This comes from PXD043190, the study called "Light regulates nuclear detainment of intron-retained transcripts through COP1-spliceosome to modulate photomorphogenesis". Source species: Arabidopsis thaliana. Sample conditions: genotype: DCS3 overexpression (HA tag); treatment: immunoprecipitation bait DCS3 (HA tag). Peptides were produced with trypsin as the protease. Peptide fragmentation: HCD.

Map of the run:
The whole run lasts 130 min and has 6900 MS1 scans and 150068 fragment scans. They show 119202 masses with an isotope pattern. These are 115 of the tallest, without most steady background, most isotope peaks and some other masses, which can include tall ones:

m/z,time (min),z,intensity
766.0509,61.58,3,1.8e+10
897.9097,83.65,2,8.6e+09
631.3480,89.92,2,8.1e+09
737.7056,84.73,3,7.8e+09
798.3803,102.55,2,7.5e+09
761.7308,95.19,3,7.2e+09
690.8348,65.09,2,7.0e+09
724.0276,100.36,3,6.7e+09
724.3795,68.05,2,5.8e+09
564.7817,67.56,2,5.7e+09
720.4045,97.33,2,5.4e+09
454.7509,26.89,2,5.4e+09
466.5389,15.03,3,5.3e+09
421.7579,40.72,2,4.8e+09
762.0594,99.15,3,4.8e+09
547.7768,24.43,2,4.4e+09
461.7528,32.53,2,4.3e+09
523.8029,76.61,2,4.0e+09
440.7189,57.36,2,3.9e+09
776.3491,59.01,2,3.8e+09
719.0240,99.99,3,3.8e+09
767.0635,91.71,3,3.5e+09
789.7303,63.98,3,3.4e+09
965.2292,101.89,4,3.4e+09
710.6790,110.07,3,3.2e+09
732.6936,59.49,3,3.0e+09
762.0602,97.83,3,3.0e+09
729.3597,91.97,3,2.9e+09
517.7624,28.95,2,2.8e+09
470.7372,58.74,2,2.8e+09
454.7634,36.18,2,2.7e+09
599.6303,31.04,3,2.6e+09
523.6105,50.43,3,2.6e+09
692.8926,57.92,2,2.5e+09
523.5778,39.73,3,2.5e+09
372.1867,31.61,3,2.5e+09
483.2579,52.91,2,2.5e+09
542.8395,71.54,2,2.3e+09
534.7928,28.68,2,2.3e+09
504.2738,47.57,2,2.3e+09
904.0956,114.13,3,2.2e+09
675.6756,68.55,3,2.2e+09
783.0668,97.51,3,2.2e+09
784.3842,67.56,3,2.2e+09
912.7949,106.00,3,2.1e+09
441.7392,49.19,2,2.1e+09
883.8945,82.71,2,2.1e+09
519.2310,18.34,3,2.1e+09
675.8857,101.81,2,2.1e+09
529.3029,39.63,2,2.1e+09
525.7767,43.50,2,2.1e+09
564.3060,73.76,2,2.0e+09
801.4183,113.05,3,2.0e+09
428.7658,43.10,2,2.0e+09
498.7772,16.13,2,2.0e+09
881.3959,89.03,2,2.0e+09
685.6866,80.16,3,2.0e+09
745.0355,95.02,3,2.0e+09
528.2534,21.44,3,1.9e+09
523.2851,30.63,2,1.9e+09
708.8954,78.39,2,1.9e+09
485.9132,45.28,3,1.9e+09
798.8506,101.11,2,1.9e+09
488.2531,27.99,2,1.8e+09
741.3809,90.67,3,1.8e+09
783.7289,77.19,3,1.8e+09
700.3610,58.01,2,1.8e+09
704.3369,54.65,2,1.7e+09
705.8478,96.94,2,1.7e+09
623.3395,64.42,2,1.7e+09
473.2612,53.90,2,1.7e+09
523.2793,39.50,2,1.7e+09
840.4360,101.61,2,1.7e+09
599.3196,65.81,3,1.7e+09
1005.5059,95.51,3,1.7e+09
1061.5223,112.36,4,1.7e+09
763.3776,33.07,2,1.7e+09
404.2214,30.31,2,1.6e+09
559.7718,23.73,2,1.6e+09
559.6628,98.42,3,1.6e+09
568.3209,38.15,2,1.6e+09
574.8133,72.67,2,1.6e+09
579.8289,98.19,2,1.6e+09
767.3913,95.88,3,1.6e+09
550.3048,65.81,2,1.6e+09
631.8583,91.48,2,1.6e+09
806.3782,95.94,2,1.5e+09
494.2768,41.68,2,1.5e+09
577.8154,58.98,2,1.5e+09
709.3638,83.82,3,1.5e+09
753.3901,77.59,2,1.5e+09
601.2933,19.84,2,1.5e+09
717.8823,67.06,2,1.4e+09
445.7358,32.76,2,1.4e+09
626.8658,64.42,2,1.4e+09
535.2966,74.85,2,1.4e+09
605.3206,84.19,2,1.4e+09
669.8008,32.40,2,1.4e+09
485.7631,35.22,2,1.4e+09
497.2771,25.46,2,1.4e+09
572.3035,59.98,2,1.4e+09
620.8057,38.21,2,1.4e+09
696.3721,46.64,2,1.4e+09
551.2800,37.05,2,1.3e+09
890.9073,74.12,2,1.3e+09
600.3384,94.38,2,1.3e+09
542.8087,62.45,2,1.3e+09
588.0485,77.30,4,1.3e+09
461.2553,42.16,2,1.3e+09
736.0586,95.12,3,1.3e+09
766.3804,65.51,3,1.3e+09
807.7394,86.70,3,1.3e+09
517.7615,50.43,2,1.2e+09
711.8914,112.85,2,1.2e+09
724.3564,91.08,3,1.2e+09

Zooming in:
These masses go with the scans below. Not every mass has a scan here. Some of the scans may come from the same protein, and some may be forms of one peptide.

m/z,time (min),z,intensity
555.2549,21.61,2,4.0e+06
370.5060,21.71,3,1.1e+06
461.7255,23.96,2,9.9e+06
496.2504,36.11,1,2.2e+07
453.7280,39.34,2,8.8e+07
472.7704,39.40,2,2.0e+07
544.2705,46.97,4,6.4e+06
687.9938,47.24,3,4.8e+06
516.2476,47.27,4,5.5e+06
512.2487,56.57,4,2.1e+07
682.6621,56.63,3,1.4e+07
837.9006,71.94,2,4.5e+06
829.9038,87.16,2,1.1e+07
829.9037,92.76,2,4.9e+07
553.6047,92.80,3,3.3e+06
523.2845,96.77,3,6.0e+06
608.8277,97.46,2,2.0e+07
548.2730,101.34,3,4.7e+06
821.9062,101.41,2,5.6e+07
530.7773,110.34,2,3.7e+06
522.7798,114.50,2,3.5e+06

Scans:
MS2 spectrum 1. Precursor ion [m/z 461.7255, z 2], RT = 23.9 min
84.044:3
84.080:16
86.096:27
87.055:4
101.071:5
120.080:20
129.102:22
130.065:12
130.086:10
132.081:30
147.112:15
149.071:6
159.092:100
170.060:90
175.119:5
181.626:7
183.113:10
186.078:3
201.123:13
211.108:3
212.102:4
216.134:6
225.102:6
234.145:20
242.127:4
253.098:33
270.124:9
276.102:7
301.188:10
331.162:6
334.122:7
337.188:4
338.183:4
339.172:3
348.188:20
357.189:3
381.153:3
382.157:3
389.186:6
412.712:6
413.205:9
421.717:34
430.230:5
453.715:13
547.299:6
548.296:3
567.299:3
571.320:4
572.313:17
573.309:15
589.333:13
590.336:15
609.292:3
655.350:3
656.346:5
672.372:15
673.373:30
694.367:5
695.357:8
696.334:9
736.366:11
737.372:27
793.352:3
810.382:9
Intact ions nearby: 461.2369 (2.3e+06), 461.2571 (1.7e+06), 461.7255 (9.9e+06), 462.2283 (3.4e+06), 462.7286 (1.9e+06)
Match: WM[Oxidation]QLNSK (99%)
Source protein: Pre-mRNA-processing-splicing factor 8A (PRP8A, Q9SSD2) (or a close relative)
Peak labels: 147.112: y1 | 234.145: y2 | 348.188: y3 | 589.333: y5 | 736.366: y6 | 334.122: b2 | 129.102: y1-H2O | 130.086: y1-NH3 | 216.134: y2-H2O | 331.162: y3-NH3 | 571.320: y5-H2O | 672.372: y6-CH4SO | 270.124: b2-CH4SO | 389.186: int(M[Oxidation]QL) | 84.044: immonium Q-NH3 | 84.080: immonium K-NH3 | 86.096: immonium L/I | 87.055: immonium N | 101.071: immonium Q | 159.092: immonium W

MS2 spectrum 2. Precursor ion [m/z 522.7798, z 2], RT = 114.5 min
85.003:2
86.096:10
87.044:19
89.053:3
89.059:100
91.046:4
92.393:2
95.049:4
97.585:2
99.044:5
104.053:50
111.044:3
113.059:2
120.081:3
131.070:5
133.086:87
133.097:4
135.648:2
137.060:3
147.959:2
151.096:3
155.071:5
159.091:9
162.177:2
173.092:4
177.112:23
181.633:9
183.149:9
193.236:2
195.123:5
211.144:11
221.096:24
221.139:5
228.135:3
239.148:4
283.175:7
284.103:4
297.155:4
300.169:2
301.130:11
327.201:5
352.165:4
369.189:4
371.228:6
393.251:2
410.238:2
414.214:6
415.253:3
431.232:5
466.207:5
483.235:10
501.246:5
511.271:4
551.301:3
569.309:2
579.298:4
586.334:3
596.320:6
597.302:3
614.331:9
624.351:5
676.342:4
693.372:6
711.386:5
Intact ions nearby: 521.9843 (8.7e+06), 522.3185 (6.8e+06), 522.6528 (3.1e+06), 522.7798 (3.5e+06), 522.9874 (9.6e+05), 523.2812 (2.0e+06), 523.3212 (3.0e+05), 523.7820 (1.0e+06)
Match: WNLSLPIMA (99%)
Source protein: Pre-mRNA-processing-splicing factor 8A (PRP8A, Q9SSD2)
Peak labels: 221.096: y2 | 431.232: y4 | 301.130: b2 | 414.214: b3 | 501.246: b4 | 614.331: b5 | 711.386: b6 | 284.103: b2-NH3 | 483.235: b4-H2O | 596.320: b5-H2O | 597.302: b5-NH3 | 693.372: b6-H2O | 586.334: a5 | 86.096: immonium L/I | 104.053: immonium M | 159.091: immonium W

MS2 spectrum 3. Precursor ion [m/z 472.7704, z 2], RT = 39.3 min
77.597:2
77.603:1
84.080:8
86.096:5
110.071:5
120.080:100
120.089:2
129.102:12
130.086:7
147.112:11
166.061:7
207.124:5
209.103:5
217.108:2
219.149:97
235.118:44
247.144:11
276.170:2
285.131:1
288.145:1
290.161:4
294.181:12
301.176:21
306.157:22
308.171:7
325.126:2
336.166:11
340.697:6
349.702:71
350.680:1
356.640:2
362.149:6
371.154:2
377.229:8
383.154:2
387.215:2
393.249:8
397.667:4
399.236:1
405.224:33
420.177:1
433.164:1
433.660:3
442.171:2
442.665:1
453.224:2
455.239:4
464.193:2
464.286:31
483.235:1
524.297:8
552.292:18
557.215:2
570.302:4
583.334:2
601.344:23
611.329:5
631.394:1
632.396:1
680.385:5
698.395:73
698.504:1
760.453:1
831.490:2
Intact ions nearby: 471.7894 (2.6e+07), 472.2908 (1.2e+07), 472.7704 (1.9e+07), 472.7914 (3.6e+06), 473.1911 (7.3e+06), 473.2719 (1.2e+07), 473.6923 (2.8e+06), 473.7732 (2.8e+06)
Match: FVPHAVFK (99%)
Source protein: Pre-mRNA-processing-splicing factor 8A (PRP8A, Q9SSD2) (or a close relative)
Peak labels: 147.112: y1 | 294.181: y2 | 393.249: y3 | 464.286: y4 | 601.344: y5 | 301.176: y5(2+) | 698.395: y6 | 349.702: y6(2+) | 399.236: y7(2+) | 247.144: b2 | 552.292: b5 | 129.102: y1-H2O | 130.086: y1-NH3 | 276.170: y2-H2O | 219.149: a2 | 524.297: a5 | 207.124: int(PH-CO) | 209.103: int(HA) | 235.118: int(PH) | 306.157: int(PHA) | 308.171: int(HAV) | 405.224: int(VPHA) | 455.239: int(HAVF) | 84.080: immonium K-NH3 | 110.071: immonium H | 120.080: immonium F

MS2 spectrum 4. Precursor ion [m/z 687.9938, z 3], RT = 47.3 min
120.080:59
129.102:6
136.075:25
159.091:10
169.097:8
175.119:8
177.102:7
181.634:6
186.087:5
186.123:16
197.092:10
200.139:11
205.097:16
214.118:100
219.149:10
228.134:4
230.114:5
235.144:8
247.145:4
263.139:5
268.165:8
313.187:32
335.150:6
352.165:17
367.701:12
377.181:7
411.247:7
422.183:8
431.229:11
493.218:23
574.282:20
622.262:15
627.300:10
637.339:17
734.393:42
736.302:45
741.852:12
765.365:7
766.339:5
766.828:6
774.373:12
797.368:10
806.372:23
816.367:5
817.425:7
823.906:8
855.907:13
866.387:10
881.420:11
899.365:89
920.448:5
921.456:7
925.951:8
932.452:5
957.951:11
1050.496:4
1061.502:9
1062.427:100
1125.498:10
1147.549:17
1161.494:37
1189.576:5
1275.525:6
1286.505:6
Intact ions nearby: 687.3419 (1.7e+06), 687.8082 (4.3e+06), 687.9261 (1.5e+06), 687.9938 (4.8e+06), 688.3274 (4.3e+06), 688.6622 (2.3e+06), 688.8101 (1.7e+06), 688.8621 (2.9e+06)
Match: FGFVETQKEDM[Oxidation]PPEHVR (99%)
Source protein: Pre-mRNA-processing-splicing factor 8A (PRP8A, Q9SSD2) (or a close relative)
Peak labels: 175.119: y1 | 411.247: y3 | 637.339: y5 | 734.393: y6 | 367.701: y6(2+) | 881.420: y7 | 1125.498: y9 | 627.300: y10(2+) | 741.852: y12(2+) | 806.372: y13(2+) | 855.907: y14(2+) | 957.951: y16(2+) | 205.097: b2 | 352.165: b3 | 817.425: y7-CH4SO | 932.452: y8-CH4SO | 1061.502: y9-CH4SO | 774.373: y13-CH4SO(2+) | 797.368: y13-H2O(2+) | 823.906: y14-CH4SO(2+) | 925.951: y16-CH4SO(2+) | 920.448: b8-NH3 | 177.102: a2 | 120.080: immonium F

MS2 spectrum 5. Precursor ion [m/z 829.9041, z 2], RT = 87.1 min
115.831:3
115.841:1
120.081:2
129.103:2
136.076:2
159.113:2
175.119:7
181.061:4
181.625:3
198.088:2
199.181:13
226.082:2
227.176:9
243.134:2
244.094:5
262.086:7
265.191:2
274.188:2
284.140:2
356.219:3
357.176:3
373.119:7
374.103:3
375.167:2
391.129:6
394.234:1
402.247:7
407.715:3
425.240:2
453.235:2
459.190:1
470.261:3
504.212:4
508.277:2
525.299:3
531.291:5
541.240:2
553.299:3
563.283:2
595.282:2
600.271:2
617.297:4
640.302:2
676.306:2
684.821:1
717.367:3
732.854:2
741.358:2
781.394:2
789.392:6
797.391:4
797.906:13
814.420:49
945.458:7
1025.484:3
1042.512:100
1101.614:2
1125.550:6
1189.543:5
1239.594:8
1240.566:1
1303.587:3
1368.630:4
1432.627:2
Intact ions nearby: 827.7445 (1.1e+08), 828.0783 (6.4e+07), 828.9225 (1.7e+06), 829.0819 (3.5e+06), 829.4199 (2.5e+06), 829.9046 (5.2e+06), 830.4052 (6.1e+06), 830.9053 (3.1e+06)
Match: LLENM[Oxidation]PMPWEQVR (99%)
Source protein: Pre-mRNA-processing-splicing factor 8A (PRP8A, Q9SSD2) (or a close relative)
Peak labels: 175.119: y1 | 274.188: y2 | 402.247: y3 | 531.291: y4 | 717.367: y5 | 814.420: y6 | 407.715: y6(2+) | 945.458: y7 | 1042.512: y8 | 1189.543: y9 | 595.282: y9(2+) | 1303.587: y10 | 1432.627: y11 | 227.176: b2 | 356.219: b3 | 470.261: b4 | 617.297: b5 | 797.391: y6-NH3 | 1025.484: y8-NH3 | 1125.550: y9-CH4SO | 563.283: y9-CH4SO(2+) | 1239.594: y10-CH4SO | 1368.630: y11-CH4SO | 453.235: b4-NH3 | 553.299: b5-CH4SO | 600.271: b5-NH3 | 781.394: b7-CH4SO | 199.181: a2 | 797.906: precursor-CH4SO(2+) | 226.082: int(EN-H2O) | 243.134: int(LE) | 244.094: int(EN) | 262.086: int(NM[Oxidation]) | 284.140: int(PW) | 357.176: int(LEN) | 373.119: int(ENM[Oxidation]-H2O) | 391.129: int(ENM[Oxidation]) | 504.212: int(LENM[Oxidation]) | 541.240: int(PWEQ)

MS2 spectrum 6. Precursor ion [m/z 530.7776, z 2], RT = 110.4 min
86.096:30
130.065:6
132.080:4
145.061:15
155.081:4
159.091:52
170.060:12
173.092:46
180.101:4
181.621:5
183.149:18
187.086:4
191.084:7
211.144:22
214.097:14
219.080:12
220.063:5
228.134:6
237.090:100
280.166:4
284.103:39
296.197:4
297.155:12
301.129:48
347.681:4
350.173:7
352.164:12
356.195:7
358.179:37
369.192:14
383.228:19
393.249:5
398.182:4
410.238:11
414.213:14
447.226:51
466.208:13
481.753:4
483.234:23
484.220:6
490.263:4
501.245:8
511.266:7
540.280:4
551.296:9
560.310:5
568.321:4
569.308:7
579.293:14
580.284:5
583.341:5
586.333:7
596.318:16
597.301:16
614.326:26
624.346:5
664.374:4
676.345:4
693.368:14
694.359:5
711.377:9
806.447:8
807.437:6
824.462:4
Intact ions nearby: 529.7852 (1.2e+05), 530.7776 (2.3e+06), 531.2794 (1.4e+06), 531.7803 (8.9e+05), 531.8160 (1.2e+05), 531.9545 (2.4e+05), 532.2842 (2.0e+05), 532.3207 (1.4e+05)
Relative to scan 2, the neutral mass is about 16.00 Da heavier. Shared peaks include scan 2's b2, b3, b4, b5 and b6. Moved by the same mass: that scan's y2 to 237.090, y4 to 447.226.
Match: WNLSLPIM[Oxidation]A (99%)
Source protein: Pre-mRNA-processing-splicing factor 8A (PRP8A, Q9SSD2)
Peak labels: 237.090: y2 | 350.173: y3 | 447.226: y4 | 560.310: y5 | 301.129: b2 | 414.213: b3 | 501.245: b4 | 614.326: b5 | 711.377: b6 | 824.462: b7 | 173.092: y2-CH4SO | 219.080: y2-H2O | 383.228: y4-CH4SO | 583.341: y6-CH4SO | 284.103: b2-NH3 | 483.234: b4-H2O | 484.220: b4-NH3 | 596.318: b5-H2O | 597.301: b5-NH3 | 693.368: b6-H2O | 694.359: b6-NH3 | 806.447: b7-H2O | 807.437: b7-NH3 | 586.333: a5 | 183.149: int(LP-CO) | 211.144: int(LP) | 228.134: int(NL) | 358.179: int(PIM[Oxidation]) | 86.096: immonium L/I | 159.091: immonium W

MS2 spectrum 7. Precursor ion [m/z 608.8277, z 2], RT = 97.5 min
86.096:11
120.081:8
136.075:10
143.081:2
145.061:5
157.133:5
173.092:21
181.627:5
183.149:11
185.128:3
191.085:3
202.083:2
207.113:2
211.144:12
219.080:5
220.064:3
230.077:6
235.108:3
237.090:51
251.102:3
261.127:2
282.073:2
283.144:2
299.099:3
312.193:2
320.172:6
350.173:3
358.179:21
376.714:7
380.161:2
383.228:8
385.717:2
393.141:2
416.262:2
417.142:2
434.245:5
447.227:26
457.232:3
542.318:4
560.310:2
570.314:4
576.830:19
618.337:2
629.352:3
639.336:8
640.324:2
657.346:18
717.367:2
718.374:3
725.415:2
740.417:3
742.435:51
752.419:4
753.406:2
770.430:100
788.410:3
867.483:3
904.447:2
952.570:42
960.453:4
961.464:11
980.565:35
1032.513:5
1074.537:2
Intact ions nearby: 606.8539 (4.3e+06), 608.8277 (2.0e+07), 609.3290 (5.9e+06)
Against scan 6, the neutral mass is about 156.10 Da heavier. Shared peaks include that scan's y2, y3, y4 and y5. Moved by the same mass: scan 6's b2 to 457.232 (b3 here), b3 to 570.314 (b4 here), b4 to 657.346 (b5 here), b5 to 770.430 (b6 here), b6 to 867.483 (b7 here).
Match: RWNLSLPIM[Oxidation]A (99%)
Source protein: Pre-mRNA-processing-splicing factor 8A (PRP8A, Q9SSD2)
Peak labels: 237.090: y2 | 350.173: y3 | 447.227: y4 | 560.310: y5 | 457.232: b3 | 570.314: b4 | 657.346: b5 | 770.430: b6 | 385.717: b6(2+) | 867.483: b7 | 434.245: b7(2+) | 980.565: b8 | 173.092: y2-CH4SO | 219.080: y2-H2O | 383.228: y4-CH4SO | 639.336: b5-H2O | 640.324: b5-NH3 | 320.172: b5-H2O(2+) | 752.419: b6-H2O | 753.406: b6-NH3 | 376.714: b6-H2O(2+) | 542.318: a4 | 629.352: a5 | 742.435: a6 | 952.570: a8 | 576.830: precursor-CH4SO(2+) | 183.149: int(LP-CO) | 211.144: int(LP) | 261.127: int(IM[Oxidation]) | 358.179: int(PIM[Oxidation]) | 86.096: immonium L/I

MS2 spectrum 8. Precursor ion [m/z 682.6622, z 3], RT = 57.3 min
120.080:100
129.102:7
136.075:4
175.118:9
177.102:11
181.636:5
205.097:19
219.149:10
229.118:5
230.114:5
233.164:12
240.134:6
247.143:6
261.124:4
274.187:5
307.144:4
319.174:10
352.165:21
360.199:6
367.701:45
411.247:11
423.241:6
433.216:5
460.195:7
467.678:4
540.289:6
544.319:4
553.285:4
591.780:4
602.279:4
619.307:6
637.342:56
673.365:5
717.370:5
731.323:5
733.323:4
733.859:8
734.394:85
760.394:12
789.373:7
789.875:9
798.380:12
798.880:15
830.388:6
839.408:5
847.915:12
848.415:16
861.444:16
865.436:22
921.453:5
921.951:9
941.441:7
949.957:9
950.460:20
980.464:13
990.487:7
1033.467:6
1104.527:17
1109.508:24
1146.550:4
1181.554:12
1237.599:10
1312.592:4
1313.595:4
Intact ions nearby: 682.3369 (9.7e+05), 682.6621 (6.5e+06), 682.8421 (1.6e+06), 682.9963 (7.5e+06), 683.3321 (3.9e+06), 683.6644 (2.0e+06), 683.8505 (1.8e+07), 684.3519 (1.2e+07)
Against scan 4, the neutral mass is about 15.99 Da lighter. Shared peaks include scan 4's b2, b3, y1, y3, y5, y6 and y6(2+). Moved by the same mass, divided by the ion's charge: that scan's y7 to 865.436, y9 to 1109.508, y10(2+) to 619.307, y12(2+) to 733.859, y13(2+) to 798.380.
Match: FGFVETQKEDMPPEHVR (99%)
Source protein: Pre-mRNA-processing-splicing factor 8A (PRP8A, Q9SSD2) (or a close relative)
Peak labels: 175.118: y1 | 274.187: y2 | 411.247: y3 | 540.289: y4 | 637.342: y5 | 319.174: y5(2+) | 734.394: y6 | 367.701: y6(2+) | 865.436: y7 | 433.216: y7(2+) | 980.464: y8 | 1109.508: y9 | 1237.599: y10 | 619.307: y10(2+) | 733.859: y12(2+) | 798.380: y13(2+) | 847.915: y14(2+) | 921.453: y15(2+) | 949.957: y16(2+) | 205.097: b2 | 352.165: b3 | 1181.554: b10 | 1312.592: b11 | 717.370: y6-NH3 | 848.415: y7-NH3 | 789.373: y13-H2O(2+) | 789.875: y13-NH3(2+) | 839.408: y14-NH3(2+) | 941.441: y16-NH3(2+) | 177.102: a2 | 219.149: int(FV-CO) | 229.118: int(VE) | 230.114: int(TQ) | 247.143: int(FV) | 120.080: immonium F | 798.880: y13(2+)+i | 921.951: y15(2+)+i | 950.460: y16(2+)+i | 1313.595: b11+i
Probably mixed in: LFNETSEALGGAR [z=2] - 360.199: y4 | 544.319: y6 | 673.365: y7 | 760.394: y8 | 861.444: y9 | 990.487: y10 | 1104.527: y11

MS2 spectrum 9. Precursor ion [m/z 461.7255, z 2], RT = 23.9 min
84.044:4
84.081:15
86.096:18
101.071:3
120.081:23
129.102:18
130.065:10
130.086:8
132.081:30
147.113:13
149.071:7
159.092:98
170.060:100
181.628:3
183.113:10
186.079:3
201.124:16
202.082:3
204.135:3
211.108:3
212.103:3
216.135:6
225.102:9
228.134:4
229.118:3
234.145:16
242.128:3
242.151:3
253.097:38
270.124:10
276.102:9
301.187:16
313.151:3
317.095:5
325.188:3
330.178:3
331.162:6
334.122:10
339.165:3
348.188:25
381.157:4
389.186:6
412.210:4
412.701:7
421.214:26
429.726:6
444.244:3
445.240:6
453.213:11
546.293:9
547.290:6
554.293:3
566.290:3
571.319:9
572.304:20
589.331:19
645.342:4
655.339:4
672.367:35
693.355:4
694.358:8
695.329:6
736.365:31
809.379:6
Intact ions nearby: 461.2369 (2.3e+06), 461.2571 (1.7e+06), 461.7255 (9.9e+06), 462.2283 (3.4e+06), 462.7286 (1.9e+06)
The same precursor as scan 1 and at about the same time. The peaks in common include that scan's b2, y1, y2, y3, y5 and y6.
Match: WM[Oxidation]QLNSK (99%)
Source protein: Pre-mRNA-processing-splicing factor 8A (PRP8A, Q9SSD2) (or a close relative)
Peak labels: 147.113: y1 | 234.145: y2 | 348.188: y3 | 589.331: y5 | 736.365: y6 | 334.122: b2 | 129.102: y1-H2O | 130.086: y1-NH3 | 216.135: y2-H2O | 330.178: y3-H2O | 331.162: y3-NH3 | 444.244: y4-NH3 | 571.319: y5-H2O | 572.304: y5-NH3 | 672.367: y6-CH4SO | 270.124: b2-CH4SO | 429.726: precursor-CH4SO(2+) | 453.213: precursor-NH3(2+) | 389.186: int(M[Oxidation]QL) | 84.044: immonium Q-NH3 | 84.081: immonium K-NH3 | 86.096: immonium L/I | 101.071: immonium Q | 159.092: immonium W

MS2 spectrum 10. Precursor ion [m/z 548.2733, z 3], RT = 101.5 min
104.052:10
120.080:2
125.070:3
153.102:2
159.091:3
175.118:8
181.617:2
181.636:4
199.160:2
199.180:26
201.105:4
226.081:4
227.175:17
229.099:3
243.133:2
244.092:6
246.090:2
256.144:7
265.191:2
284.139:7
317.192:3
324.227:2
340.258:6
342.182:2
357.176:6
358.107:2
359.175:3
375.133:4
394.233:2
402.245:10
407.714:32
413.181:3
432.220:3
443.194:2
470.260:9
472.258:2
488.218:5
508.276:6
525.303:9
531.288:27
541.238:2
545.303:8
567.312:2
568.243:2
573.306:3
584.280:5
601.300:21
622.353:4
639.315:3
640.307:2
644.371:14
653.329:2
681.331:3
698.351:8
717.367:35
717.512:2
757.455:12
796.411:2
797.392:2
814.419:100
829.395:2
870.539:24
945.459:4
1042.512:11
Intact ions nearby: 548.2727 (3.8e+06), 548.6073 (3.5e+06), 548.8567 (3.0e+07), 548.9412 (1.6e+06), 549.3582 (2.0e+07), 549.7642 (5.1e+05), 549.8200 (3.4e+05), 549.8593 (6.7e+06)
Relative to scan 5, this peptide measures about 16.00 Da lighter. Recurring here: that scan's y1, y3, y4, y5, y6, y6(2+), y7 and y8. Shifted by that mass: scan 5's b5 to 601.300.
Match: LLENMPMPWEQVR (99%)
Source protein: Pre-mRNA-processing-splicing factor 8A (PRP8A, Q9SSD2) (or a close relative)
Peak labels: 175.118: y1 | 402.245: y3 | 531.288: y4 | 717.367: y5 | 814.419: y6 | 407.714: y6(2+) | 945.459: y7 | 1042.512: y8 | 227.175: b2 | 470.260: b4 | 601.300: b5 | 698.351: b6 | 829.395: b7 | 796.411: y6-H2O | 797.392: y6-NH3 | 584.280: b5-NH3 | 681.331: b6-NH3 | 199.180: a2 | 573.306: a5 | 201.105: int(MP-CO) | 226.081: int(EN-H2O) | 229.099: int(MP) | 243.133: int(LE) | 244.092: int(EN) | 246.090: int(NM) | 256.144: int(PW-CO) | 284.139: int(PW) | 357.176: int(LEN) | 375.133: int(ENM) | 413.181: int(PWE) | 488.218: int(LENM) | 541.238: int(PWEQ) | 640.307: int(PWEQV) | 104.052: immonium M | 159.091: immonium W

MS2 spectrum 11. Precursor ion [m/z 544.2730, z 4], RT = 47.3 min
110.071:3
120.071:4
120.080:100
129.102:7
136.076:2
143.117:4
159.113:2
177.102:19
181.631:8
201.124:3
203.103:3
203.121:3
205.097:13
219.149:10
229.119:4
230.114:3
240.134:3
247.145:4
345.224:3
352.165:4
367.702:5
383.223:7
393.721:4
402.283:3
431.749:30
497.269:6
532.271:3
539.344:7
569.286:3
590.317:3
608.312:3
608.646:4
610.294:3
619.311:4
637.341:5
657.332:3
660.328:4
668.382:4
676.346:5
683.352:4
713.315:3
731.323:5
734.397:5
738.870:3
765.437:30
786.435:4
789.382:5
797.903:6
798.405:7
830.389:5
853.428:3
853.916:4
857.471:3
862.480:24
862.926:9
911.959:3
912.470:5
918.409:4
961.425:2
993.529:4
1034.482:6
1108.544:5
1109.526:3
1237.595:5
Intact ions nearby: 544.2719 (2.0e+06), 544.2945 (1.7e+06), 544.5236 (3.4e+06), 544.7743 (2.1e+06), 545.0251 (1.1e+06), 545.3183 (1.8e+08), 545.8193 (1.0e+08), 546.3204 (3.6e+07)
Against scan 8, the neutral mass is about 128.10 Da heavier. Recurring here: that scan's b2 and b3. Shifted by that mass, divided by the ion's charge: that scan's y2 to 402.283 (y3 here), y3 to 539.344 (y4 here), y4 to 668.382 (y5 here), y5 to 765.437 (y6 here), y5(2+) to 383.223 (y6(2+) here).
Match: FGFVETQKEDMPPEHVRK (99%)
Source protein: Pre-mRNA-processing-splicing factor 8A (PRP8A, Q9SSD2) (or a close relative)
Peak labels: 402.283: y3 | 539.344: y4 | 668.382: y5 | 765.437: y6 | 383.223: y6(2+) | 862.480: y7 | 431.749: y7(2+) | 993.529: y8 | 497.269: y8(2+) | 1108.544: y9 | 1237.595: y10 | 619.311: y10(2+) | 683.352: y11(2+) | 797.903: y13(2+) | 532.271: y13(3+) | 911.959: y15(2+) | 608.312: y15(3+) | 657.332: y16(3+) | 676.346: y17(3+) | 205.097: b2 | 352.165: b3 | 129.102: y1-H2O | 610.294: y10-H2O(2+) | 738.870: y12-NH3(2+) | 789.382: y13-NH3(2+) | 853.428: y14-H2O(2+) | 853.916: y14-NH3(2+) | 177.102: a2 | 201.124: int(VE-CO) | 219.149: int(FV-CO) | 229.119: int(VE) | 230.114: int(TQ) | 247.145: int(FV) | 110.071: immonium H | 120.080: immonium F | 608.646: y15(3+)+i | 798.405: y13(2+)+i

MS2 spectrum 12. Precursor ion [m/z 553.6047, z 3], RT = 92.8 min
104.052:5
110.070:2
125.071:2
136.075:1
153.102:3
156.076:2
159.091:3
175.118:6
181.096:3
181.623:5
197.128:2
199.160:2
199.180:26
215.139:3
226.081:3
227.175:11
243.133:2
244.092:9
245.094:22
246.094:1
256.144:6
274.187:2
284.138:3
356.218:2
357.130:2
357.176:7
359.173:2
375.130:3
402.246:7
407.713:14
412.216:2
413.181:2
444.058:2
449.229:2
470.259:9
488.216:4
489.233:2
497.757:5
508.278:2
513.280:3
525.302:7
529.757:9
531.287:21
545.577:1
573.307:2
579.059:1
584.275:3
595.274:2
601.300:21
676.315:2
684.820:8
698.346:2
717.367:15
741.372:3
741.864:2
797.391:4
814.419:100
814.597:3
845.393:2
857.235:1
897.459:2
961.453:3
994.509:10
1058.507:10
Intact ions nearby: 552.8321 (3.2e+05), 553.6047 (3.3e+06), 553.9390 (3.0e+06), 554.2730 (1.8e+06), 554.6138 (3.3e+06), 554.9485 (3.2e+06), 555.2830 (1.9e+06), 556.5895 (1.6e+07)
Same neutral mass as scan 5, in a different charge state, but 6 min later. A modification may sit on another residue here, which would move the fragments between the two sites. Recurring here: scan 5's y1, y2, y3, y4, y5, y6, y6(2+) and y9(2+).
Match: LLENMPM[Oxidation]PWEQVR (99%)
Source protein: Pre-mRNA-processing-splicing factor 8A (PRP8A, Q9SSD2) (or a close relative)
Peak labels: 175.118: y1 | 274.187: y2 | 402.246: y3 | 531.287: y4 | 717.367: y5 | 814.419: y6 | 407.713: y6(2+) | 961.453: y7 | 1058.507: y8 | 529.757: y8(2+) | 595.274: y9(2+) | 227.175: b2 | 356.218: b3 | 470.259: b4 | 601.300: b5 | 698.346: b6 | 845.393: b7 | 513.280: y4-H2O | 797.391: y6-NH3 | 897.459: y7-CH4SO | 994.509: y8-CH4SO | 497.757: y8-CH4SO(2+) | 584.275: b5-NH3 | 199.180: a2 | 573.307: a5 | 215.139: int(LE-CO) | 226.081: int(EN-H2O) | 243.133: int(LE) | 244.092: int(EN) | 245.094: int(PM[Oxidation]) | 256.144: int(PW-CO) | 284.138: int(PW) | 357.176: int(LEN) | 375.130: int(ENM) | 413.181: int(PWE) | 488.216: int(LENM) | 104.052: immonium M | 159.091: immonium W

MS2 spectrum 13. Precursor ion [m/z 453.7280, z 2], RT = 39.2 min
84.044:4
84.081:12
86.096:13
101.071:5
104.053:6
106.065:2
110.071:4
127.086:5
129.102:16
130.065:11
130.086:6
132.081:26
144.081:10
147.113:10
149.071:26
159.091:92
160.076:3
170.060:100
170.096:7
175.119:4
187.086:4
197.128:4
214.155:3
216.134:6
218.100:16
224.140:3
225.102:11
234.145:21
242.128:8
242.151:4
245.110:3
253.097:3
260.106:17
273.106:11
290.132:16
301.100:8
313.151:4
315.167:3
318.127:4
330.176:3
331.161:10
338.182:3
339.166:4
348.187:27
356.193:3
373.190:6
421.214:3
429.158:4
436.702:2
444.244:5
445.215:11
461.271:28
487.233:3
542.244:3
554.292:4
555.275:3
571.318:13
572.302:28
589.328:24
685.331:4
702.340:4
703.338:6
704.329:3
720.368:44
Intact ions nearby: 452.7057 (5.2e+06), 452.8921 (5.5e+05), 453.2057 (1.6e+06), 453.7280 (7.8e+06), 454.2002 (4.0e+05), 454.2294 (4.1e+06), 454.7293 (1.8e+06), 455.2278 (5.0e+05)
Against scan 1, this peptide measures about 16.00 Da lighter. Recurring here: that scan's y1, y2, y3 and y5. Shifted by that mass: that scan's b2 to 318.127, y6 to 720.368.
Match: WMQLNSK (99%)
Source protein: Pre-mRNA-processing-splicing factor 8A (PRP8A, Q9SSD2) (or a close relative)
Peak labels: 147.113: y1 | 234.145: y2 | 348.187: y3 | 461.271: y4 | 589.328: y5 | 720.368: y6 | 318.127: b2 | 129.102: y1-H2O | 130.086: y1-NH3 | 216.134: y2-H2O | 330.176: y3-H2O | 331.161: y3-NH3 | 444.244: y4-NH3 | 571.318: y5-H2O | 572.302: y5-NH3 | 703.338: y6-NH3 | 429.158: b3-NH3 | 542.244: b4-NH3 | 290.132: a2 | 445.215: precursor-NH3(2+) | 214.155: int(QL-CO) | 242.151: int(QL) | 260.106: int(MQ) | 315.167: int(LNS) | 356.193: int(QLN) | 373.190: int(MQL) | 487.233: int(MQLN) | 84.044: immonium Q-NH3 | 84.081: immonium K-NH3 | 86.096: immonium L/I | 101.071: immonium Q | 104.053: immonium M | 159.091: immonium W

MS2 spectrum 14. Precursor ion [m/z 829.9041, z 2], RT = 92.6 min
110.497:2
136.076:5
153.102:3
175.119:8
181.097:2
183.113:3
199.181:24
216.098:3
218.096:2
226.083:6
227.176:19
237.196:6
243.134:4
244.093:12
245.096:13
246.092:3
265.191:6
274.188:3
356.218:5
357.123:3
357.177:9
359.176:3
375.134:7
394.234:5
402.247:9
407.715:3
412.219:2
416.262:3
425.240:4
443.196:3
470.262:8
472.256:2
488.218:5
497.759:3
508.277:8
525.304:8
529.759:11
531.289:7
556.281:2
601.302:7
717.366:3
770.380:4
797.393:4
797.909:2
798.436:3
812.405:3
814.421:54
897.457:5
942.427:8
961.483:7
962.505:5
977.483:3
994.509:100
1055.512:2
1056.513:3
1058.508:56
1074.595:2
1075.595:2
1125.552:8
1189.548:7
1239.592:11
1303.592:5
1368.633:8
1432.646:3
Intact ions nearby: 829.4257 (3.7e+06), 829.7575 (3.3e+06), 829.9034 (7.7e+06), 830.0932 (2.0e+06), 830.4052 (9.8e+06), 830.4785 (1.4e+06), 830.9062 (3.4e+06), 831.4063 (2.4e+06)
Same precursor as scan 5, but 5 min later. A modification may sit on another residue here, which would move the fragments between the two sites. Shared peaks include scan 5's y3, y4, y5, y6, y6(2+), y9, y10 and y11.
Match: LLENMPM[Oxidation]PWEQVR (99%)
Source protein: Pre-mRNA-processing-splicing factor 8A (PRP8A, Q9SSD2) (or a close relative)
Peak labels: 175.119: y1 | 274.188: y2 | 402.247: y3 | 531.289: y4 | 717.366: y5 | 814.421: y6 | 407.715: y6(2+) | 1058.508: y8 | 529.759: y8(2+) | 1189.548: y9 | 1303.592: y10 | 1432.646: y11 | 227.176: b2 | 356.218: b3 | 470.262: b4 | 601.302: b5 | 797.393: y6-NH3 | 897.457: y7-CH4SO | 994.509: y8-CH4SO | 497.759: y8-CH4SO(2+) | 1125.552: y9-CH4SO | 1239.592: y10-CH4SO | 1368.633: y11-CH4SO | 199.181: a2 | 797.909: precursor-CH4SO(2+) | 216.098: int(EN-CO) | 218.096: int(NM-CO) | 226.083: int(EN-H2O) | 243.134: int(LE) | 244.093: int(EN) | 245.096: int(PM[Oxidation]) | 246.092: int(NM) | 357.123: int(ENM-H2O) | 357.177: int(LEN) | 375.134: int(ENM) | 488.218: int(LENM)

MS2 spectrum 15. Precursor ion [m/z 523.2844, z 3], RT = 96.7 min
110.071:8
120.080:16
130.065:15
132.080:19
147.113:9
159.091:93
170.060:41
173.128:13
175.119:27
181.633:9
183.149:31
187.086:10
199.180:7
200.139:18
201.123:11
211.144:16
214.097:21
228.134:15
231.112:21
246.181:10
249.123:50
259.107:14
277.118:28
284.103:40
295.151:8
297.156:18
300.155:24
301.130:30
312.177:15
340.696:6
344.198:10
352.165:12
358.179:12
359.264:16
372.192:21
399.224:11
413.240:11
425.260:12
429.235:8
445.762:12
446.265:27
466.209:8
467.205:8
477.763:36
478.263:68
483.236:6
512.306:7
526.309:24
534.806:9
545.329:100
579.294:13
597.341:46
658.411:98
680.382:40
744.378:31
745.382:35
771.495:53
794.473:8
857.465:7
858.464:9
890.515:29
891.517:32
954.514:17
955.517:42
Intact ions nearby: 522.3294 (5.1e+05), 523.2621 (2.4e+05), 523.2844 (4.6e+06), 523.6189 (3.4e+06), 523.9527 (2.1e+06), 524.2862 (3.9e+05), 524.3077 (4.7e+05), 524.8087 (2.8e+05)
Relative to scan 6, the neutral mass is about 507.29 Da heavier. The peaks in common include that scan's b2. Moved by the same mass: that scan's y2 to 744.378 (y6 here), y3 to 857.465 (y7 here), y4 to 954.514 (y8 here).
Match: WNLSLPIM[Oxidation]ATLHR (99%)
Source protein: Pre-mRNA-processing-splicing factor 8A (PRP8A, Q9SSD2)
Peak labels: 175.119: y1 | 312.177: y2 | 425.260: y3 | 526.309: y4 | 597.341: y5 | 744.378: y6 | 857.465: y7 | 429.235: y7(2+) | 954.514: y8 | 477.763: y8(2+) | 301.130: b2 | 295.151: y2-NH3 | 680.382: y6-CH4SO | 890.515: y8-CH4SO | 445.762: y8-CH4SO(2+) | 284.103: b2-NH3 | 483.236: b4-H2O | 358.179: int(PIM[Oxidation]) | 110.071: immonium H | 159.091: immonium W | 891.517: y8-CH4SO+i

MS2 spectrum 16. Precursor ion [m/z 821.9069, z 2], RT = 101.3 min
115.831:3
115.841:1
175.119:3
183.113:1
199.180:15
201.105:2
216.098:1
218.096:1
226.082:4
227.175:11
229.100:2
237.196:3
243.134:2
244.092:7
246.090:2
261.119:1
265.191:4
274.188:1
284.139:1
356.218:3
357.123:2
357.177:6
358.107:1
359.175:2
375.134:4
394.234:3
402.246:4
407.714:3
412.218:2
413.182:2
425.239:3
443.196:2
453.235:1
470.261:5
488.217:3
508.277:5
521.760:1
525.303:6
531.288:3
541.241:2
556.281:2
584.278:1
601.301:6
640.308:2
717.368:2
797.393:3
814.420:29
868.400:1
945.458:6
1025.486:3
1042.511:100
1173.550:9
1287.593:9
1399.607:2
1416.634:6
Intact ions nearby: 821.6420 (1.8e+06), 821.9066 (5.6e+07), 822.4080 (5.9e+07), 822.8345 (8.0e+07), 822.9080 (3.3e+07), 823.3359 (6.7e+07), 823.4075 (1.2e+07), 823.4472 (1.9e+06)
Same neutral mass as scan 10, in a different charge state and at about the same time. Shared peaks include scan 10's y1, y3, y4, y5, y6, y6(2+), y7 and y8.
Match: LLENMPMPWEQVR (99%)
Source protein: Pre-mRNA-processing-splicing factor 8A (PRP8A, Q9SSD2) (or a close relative)
Peak labels: 175.119: y1 | 274.188: y2 | 402.246: y3 | 531.288: y4 | 717.368: y5 | 814.420: y6 | 407.714: y6(2+) | 945.458: y7 | 1042.511: y8 | 521.760: y8(2+) | 1173.550: y9 | 1287.593: y10 | 1416.634: y11 | 227.175: b2 | 356.218: b3 | 470.261: b4 | 601.301: b5 | 797.393: y6-NH3 | 1025.486: y8-NH3 | 1399.607: y11-NH3 | 453.235: b4-NH3 | 584.278: b5-NH3 | 199.180: a2 | 201.105: int(MP-CO) | 216.098: int(EN-CO) | 218.096: int(NM-CO) | 226.082: int(EN-H2O) | 229.100: int(MP) | 243.134: int(LE) | 244.092: int(EN) | 246.090: int(NM) | 284.139: int(PW) | 357.123: int(ENM-H2O) | 357.177: int(LEN) | 375.134: int(ENM) | 413.182: int(PWE) | 488.217: int(LENM) | 541.241: int(PWEQ) | 640.308: int(PWEQV)

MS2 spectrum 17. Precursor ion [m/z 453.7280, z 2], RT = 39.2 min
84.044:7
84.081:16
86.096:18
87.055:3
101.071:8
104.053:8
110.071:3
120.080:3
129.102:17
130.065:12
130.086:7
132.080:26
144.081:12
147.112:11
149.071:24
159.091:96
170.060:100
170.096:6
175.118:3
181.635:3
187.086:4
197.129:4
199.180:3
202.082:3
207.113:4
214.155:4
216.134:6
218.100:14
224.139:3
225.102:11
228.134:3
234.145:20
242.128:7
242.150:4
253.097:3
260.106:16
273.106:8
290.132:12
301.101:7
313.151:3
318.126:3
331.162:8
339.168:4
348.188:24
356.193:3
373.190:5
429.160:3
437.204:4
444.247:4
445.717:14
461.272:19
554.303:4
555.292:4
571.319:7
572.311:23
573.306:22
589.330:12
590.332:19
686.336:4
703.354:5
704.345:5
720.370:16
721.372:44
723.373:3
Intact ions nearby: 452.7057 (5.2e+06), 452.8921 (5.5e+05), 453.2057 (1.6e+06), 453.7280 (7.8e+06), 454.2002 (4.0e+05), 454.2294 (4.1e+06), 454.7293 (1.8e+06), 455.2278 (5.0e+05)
Same precursor as scan 13 and at about the same time. The peaks in common include that scan's b2, y1, y2, y3, y4, y5 and y6.
Match: WMQLNSK (99%)
Source protein: Pre-mRNA-processing-splicing factor 8A (PRP8A, Q9SSD2) (or a close relative)
Peak labels: 147.112: y1 | 234.145: y2 | 348.188: y3 | 461.272: y4 | 589.330: y5 | 720.370: y6 | 318.126: b2 | 129.102: y1-H2O | 130.086: y1-NH3 | 216.134: y2-H2O | 331.162: y3-NH3 | 444.247: y4-NH3 | 571.319: y5-H2O | 429.160: b3-NH3 | 290.132: a2 | 356.193: int(QLN) | 373.190: int(MQL) | 84.044: immonium Q-NH3 | 84.081: immonium K-NH3 | 86.096: immonium L/I | 87.055: immonium N | 101.071: immonium Q | 104.053: immonium M | 159.091: immonium W

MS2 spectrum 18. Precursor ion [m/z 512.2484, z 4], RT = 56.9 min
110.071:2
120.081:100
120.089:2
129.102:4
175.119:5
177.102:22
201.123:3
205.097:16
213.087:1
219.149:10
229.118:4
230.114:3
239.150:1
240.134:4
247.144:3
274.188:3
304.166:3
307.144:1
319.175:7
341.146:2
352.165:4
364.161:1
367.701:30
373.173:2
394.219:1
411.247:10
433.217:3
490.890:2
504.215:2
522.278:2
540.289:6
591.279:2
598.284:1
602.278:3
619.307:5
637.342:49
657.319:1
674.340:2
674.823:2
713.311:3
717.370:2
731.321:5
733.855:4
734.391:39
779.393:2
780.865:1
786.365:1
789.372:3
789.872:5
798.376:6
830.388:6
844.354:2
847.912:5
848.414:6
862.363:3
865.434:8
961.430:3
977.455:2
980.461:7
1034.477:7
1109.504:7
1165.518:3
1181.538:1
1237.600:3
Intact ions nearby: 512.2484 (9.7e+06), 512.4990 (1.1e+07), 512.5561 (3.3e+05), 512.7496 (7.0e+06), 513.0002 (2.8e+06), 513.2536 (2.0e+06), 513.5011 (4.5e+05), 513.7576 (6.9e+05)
The same neutral mass as scan 8, at another charge and at about the same time. Recurring here: scan 8's y7(2+), y8, y9, y10, y10(2+), y12(2+), y13(2+) and y14(2+).
Match: FGFVETQKEDMPPEHVR (99%)
Source protein: Pre-mRNA-processing-splicing factor 8A (PRP8A, Q9SSD2) (or a close relative)
Peak labels: 175.119: y1 | 274.188: y2 | 411.247: y3 | 540.289: y4 | 637.342: y5 | 319.175: y5(2+) | 734.391: y6 | 367.701: y6(2+) | 865.434: y7 | 433.217: y7(2+) | 980.461: y8 | 1109.504: y9 | 1237.600: y10 | 619.307: y10(2+) | 733.855: y12(2+) | 798.376: y13(2+) | 847.912: y14(2+) | 205.097: b2 | 352.165: b3 | 1181.538: b10 | 591.279: b10(2+) | 394.219: y3-NH3 | 522.278: y4-H2O | 717.370: y6-NH3 | 848.414: y7-NH3 | 674.823: y11-NH3(2+) | 789.372: y13-H2O(2+) | 789.872: y13-NH3(2+) | 177.102: a2 | 201.123: int(VE-CO) | 219.149: int(FV-CO) | 229.118: int(VE) | 230.114: int(TQ) | 247.144: int(FV) | 304.166: int(GFV) | 364.161: int(PEH) | 373.173: int(KED) | 504.215: int(KEDM) | 110.071: immonium H | 120.081: immonium F

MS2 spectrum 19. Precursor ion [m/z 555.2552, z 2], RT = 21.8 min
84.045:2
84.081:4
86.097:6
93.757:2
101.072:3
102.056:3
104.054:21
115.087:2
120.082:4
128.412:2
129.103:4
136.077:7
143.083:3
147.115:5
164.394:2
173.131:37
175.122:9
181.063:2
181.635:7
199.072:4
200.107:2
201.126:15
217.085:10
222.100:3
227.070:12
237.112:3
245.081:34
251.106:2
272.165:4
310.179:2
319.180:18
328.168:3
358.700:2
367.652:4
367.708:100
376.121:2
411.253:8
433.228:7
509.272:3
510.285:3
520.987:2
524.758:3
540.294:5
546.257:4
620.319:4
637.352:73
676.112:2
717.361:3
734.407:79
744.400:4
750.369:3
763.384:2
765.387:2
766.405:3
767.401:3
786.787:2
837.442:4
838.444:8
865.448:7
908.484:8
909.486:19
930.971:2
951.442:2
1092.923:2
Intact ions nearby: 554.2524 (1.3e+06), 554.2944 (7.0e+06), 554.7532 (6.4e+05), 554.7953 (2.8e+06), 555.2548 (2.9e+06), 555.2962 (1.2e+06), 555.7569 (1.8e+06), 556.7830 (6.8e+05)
Against scan 18, this peptide measures about 936.47 Da lighter. Recurring here: scan 18's y3, y4, y5, y5(2+), y6, y6(2+), y7 and y7(2+).
Match: EDMPPEHVR (99%)
Source protein: Pre-mRNA-processing-splicing factor 8A (PRP8A, Q9SSD2) (or a close relative)
Peak labels: 175.122: y1 | 411.253: y3 | 540.294: y4 | 637.352: y5 | 319.180: y5(2+) | 734.407: y6 | 367.708: y6(2+) | 865.448: y7 | 433.228: y7(2+) | 245.081: b2 | 376.121: b3 | 620.319: y5-NH3 | 358.700: y6-H2O(2+) | 227.070: b2-H2O | 102.056: a1 | 217.085: a2 | 546.257: precursor-H2O(2+) | 84.045: immonium E-H2O | 104.054: immonium M

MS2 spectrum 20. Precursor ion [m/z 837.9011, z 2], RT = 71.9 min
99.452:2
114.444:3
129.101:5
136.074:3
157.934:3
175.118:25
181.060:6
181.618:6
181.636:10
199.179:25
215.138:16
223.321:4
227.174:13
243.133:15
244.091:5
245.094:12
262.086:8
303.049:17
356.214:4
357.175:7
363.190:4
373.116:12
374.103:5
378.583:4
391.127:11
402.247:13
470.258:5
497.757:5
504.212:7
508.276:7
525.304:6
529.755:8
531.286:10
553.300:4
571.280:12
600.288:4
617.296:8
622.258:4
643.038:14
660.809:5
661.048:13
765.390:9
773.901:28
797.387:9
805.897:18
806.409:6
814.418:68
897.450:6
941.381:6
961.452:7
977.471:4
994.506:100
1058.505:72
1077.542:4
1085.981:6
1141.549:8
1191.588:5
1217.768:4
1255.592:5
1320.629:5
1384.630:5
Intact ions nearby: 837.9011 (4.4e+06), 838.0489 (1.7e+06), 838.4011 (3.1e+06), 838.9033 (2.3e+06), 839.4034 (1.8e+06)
Compared with scan 5, this peptide measures about 15.99 Da heavier. Recurring here: scan 5's b2, b3, b4, b5, y1, y3, y4 and y6. Moved by the same mass: scan 5's y7 to 961.452, y8 to 1058.505.
Match: LLENM[Oxidation]PM[Oxidation]PWEQVR (99%)
Source protein: Pre-mRNA-processing-splicing factor 8A (PRP8A, Q9SSD2) (or a close relative)
Peak labels: 175.118: y1 | 402.247: y3 | 531.286: y4 | 814.418: y6 | 961.452: y7 | 1058.505: y8 | 529.755: y8(2+) | 227.174: b2 | 356.214: b3 | 470.258: b4 | 617.296: b5 | 797.387: y6-NH3 | 897.450: y7-CH4SO | 994.506: y8-CH4SO | 497.757: y8-CH4SO(2+) | 1141.549: y9-CH4SO | 1384.630: y11-CH4SO | 553.300: b5-CH4SO | 199.179: a2 | 805.897: precursor-CH4SO(2+) | 357.175: int(LEN) | 373.116: int(ENM[Oxidation]-H2O) | 391.127: int(ENM[Oxidation]) | 504.212: int(LENM[Oxidation])

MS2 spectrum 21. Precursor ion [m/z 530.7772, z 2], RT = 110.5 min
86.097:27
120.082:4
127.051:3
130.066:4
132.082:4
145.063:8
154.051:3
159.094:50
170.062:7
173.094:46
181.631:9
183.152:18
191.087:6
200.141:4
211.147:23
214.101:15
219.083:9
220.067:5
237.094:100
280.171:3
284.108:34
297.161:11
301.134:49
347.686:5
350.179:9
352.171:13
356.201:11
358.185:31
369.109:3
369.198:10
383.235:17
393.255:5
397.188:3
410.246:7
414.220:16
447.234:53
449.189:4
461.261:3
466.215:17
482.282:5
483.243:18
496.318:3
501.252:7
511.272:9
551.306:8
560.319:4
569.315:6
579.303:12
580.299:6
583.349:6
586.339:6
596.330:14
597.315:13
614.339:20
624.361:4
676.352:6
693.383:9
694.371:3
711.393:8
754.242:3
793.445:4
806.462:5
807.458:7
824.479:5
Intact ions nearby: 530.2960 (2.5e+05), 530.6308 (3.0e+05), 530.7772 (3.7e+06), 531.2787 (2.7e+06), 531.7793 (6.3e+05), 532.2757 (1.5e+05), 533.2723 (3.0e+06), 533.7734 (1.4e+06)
Same precursor as scan 6 and at about the same time. Shared peaks include that scan's b4, b5, b6, b7, y2, y3, y4 and y5.
Match: WNLSLPIM[Oxidation]A (99%)
Source protein: Pre-mRNA-processing-splicing factor 8A (PRP8A, Q9SSD2)
Peak labels: 237.094: y2 | 350.179: y3 | 447.234: y4 | 560.319: y5 | 301.134: b2 | 414.220: b3 | 501.252: b4 | 614.339: b5 | 711.393: b6 | 824.479: b7 | 173.094: y2-CH4SO | 219.083: y2-H2O | 383.235: y4-CH4SO | 496.318: y5-CH4SO | 284.108: b2-NH3 | 483.243: b4-H2O | 596.330: b5-H2O | 597.315: b5-NH3 | 693.383: b6-H2O | 694.371: b6-NH3 | 806.462: b7-H2O | 807.458: b7-NH3 | 586.339: a5 | 183.152: int(LP-CO) | 211.147: int(LP) | 358.185: int(PIM[Oxidation]) | 86.097: immonium L/I | 159.094: immonium W

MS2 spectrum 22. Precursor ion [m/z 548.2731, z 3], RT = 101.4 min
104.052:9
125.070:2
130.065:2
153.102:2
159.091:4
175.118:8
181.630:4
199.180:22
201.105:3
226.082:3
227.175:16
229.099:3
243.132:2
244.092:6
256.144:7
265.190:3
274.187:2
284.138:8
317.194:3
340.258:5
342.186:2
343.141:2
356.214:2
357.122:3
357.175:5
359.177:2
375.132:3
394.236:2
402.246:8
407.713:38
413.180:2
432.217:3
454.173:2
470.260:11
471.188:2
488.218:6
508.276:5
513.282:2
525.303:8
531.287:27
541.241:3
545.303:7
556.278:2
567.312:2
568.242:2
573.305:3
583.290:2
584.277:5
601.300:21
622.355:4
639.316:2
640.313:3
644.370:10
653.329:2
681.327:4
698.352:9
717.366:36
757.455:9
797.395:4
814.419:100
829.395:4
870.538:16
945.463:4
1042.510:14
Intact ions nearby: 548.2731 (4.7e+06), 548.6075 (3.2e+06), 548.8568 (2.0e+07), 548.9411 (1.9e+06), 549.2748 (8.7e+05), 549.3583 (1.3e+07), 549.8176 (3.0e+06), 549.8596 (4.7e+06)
The same precursor as scan 10 and at about the same time. Recurring here: scan 10's y1, y3, y4, y5, y6, y6(2+), y7 and y8.
Match: LLENMPMPWEQVR (99%)
Source protein: Pre-mRNA-processing-splicing factor 8A (PRP8A, Q9SSD2) (or a close relative)
Peak labels: 175.118: y1 | 274.187: y2 | 402.246: y3 | 531.287: y4 | 717.366: y5 | 814.419: y6 | 407.713: y6(2+) | 945.463: y7 | 1042.510: y8 | 227.175: b2 | 356.214: b3 | 470.260: b4 | 601.300: b5 | 698.352: b6 | 829.395: b7 | 797.395: y6-NH3 | 583.290: b5-H2O | 584.277: b5-NH3 | 681.327: b6-NH3 | 199.180: a2 | 573.305: a5 | 201.105: int(MP-CO) | 226.082: int(EN-H2O) | 229.099: int(MP) | 243.132: int(LE) | 244.092: int(EN) | 256.144: int(PW-CO) | 284.138: int(PW) | 343.141: int(NMP) | 357.122: int(ENM-H2O) | 357.175: int(LEN) | 375.132: int(ENM) | 413.180: int(PWE) | 488.218: int(LENM) | 541.241: int(PWEQ) | 104.052: immonium M | 159.091: immonium W

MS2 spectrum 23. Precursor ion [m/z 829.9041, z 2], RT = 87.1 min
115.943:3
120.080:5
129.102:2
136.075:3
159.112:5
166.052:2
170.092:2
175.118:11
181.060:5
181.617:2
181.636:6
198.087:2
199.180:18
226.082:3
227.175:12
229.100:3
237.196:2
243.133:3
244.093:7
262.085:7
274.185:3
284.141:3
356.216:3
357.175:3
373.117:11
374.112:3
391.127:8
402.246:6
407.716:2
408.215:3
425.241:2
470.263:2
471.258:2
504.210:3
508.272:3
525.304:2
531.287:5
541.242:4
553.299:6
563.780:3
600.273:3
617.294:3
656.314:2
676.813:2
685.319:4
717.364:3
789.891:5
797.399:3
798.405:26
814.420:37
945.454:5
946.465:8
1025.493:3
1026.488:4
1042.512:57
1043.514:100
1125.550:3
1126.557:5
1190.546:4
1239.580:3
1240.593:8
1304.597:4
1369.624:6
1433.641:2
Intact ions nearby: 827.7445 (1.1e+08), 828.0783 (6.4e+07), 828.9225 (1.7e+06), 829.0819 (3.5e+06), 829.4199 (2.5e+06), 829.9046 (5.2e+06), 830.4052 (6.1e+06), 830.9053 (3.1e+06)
The same precursor as scan 5 and at about the same time. Shared peaks include that scan's y2, y3, y4, y5, y6, y6(2+), y7 and y8.
Match: LLENM[Oxidation]PMPWEQVR (99%)
Source protein: Pre-mRNA-processing-splicing factor 8A (PRP8A, Q9SSD2) (or a close relative)
Peak labels: 175.118: y1 | 274.185: y2 | 402.246: y3 | 531.287: y4 | 717.364: y5 | 814.420: y6 | 407.716: y6(2+) | 945.454: y7 | 1042.512: y8 | 227.175: b2 | 356.216: b3 | 470.263: b4 | 617.294: b5 | 797.399: y6-NH3 | 1025.493: y8-NH3 | 1125.550: y9-CH4SO | 553.299: b5-CH4SO | 600.273: b5-NH3 | 199.180: a2 | 357.175: int(LEN) | 373.117: int(ENM[Oxidation]-H2O) | 391.127: int(ENM[Oxidation]) | 504.210: int(LENM[Oxidation]) | 541.242: int(PWEQ) | 1026.488: y8-NH3+i

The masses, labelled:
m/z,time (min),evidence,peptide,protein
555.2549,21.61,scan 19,EDMPPEHVR,PRP8A (or a close relative)
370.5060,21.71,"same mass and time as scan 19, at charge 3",EDMPPEHVR,PRP8A (or a close relative)
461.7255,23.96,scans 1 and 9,WM[Oxidation]QLNSK,PRP8A (or a close relative)
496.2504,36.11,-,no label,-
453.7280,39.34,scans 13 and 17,WMQLNSK,PRP8A (or a close relative)
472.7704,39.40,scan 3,FVPHAVFK,PRP8A (or a close relative)
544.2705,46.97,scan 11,FGFVETQKEDMPPEHVRK,PRP8A (or a close relative)
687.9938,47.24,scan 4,FGFVETQKEDM[Oxidation]PPEHVR,PRP8A (or a close relative)
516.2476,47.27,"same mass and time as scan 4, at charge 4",FGFVETQKEDM[Oxidation]PPEHVR,PRP8A (or a close relative)
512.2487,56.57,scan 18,FGFVETQKEDMPPEHVR,PRP8A (or a close relative)
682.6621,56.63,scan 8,FGFVETQKEDMPPEHVR,PRP8A (or a close relative)
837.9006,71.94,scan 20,LLENM[Oxidation]PM[Oxidation]PWEQVR,PRP8A (or a close relative)
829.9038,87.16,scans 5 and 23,LLENM[Oxidation]PMPWEQVR,PRP8A (or a close relative)
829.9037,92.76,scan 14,LLENMPM[Oxidation]PWEQVR,PRP8A (or a close relative)
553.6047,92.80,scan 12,LLENMPM[Oxidation]PWEQVR,PRP8A (or a close relative)
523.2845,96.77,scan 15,WNLSLPIM[Oxidation]ATLHR,PRP8A
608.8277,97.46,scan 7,RWNLSLPIM[Oxidation]A,PRP8A
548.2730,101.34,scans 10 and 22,LLENMPMPWEQVR,PRP8A (or a close relative)
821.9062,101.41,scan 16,LLENMPMPWEQVR,PRP8A (or a close relative)
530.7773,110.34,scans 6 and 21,WNLSLPIM[Oxidation]A,PRP8A
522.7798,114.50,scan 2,WNLSLPIMA,PRP8A

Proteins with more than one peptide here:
- Scans 1, 2, 3, 4, 5, 6, 7, 8, 9, 10, 11, 12, 13, 14, 15, 16, 17, 18, 19, 20, 21, 22 and 23: 9 peptides of Pre-mRNA-processing-splicing factor 8A (PRP8A, Q9SSD2). These scans cover residues 61-67, 75-92, 118-138 and 250-263 of its 2359 residues. 6 of the peptides could also come from a close relative.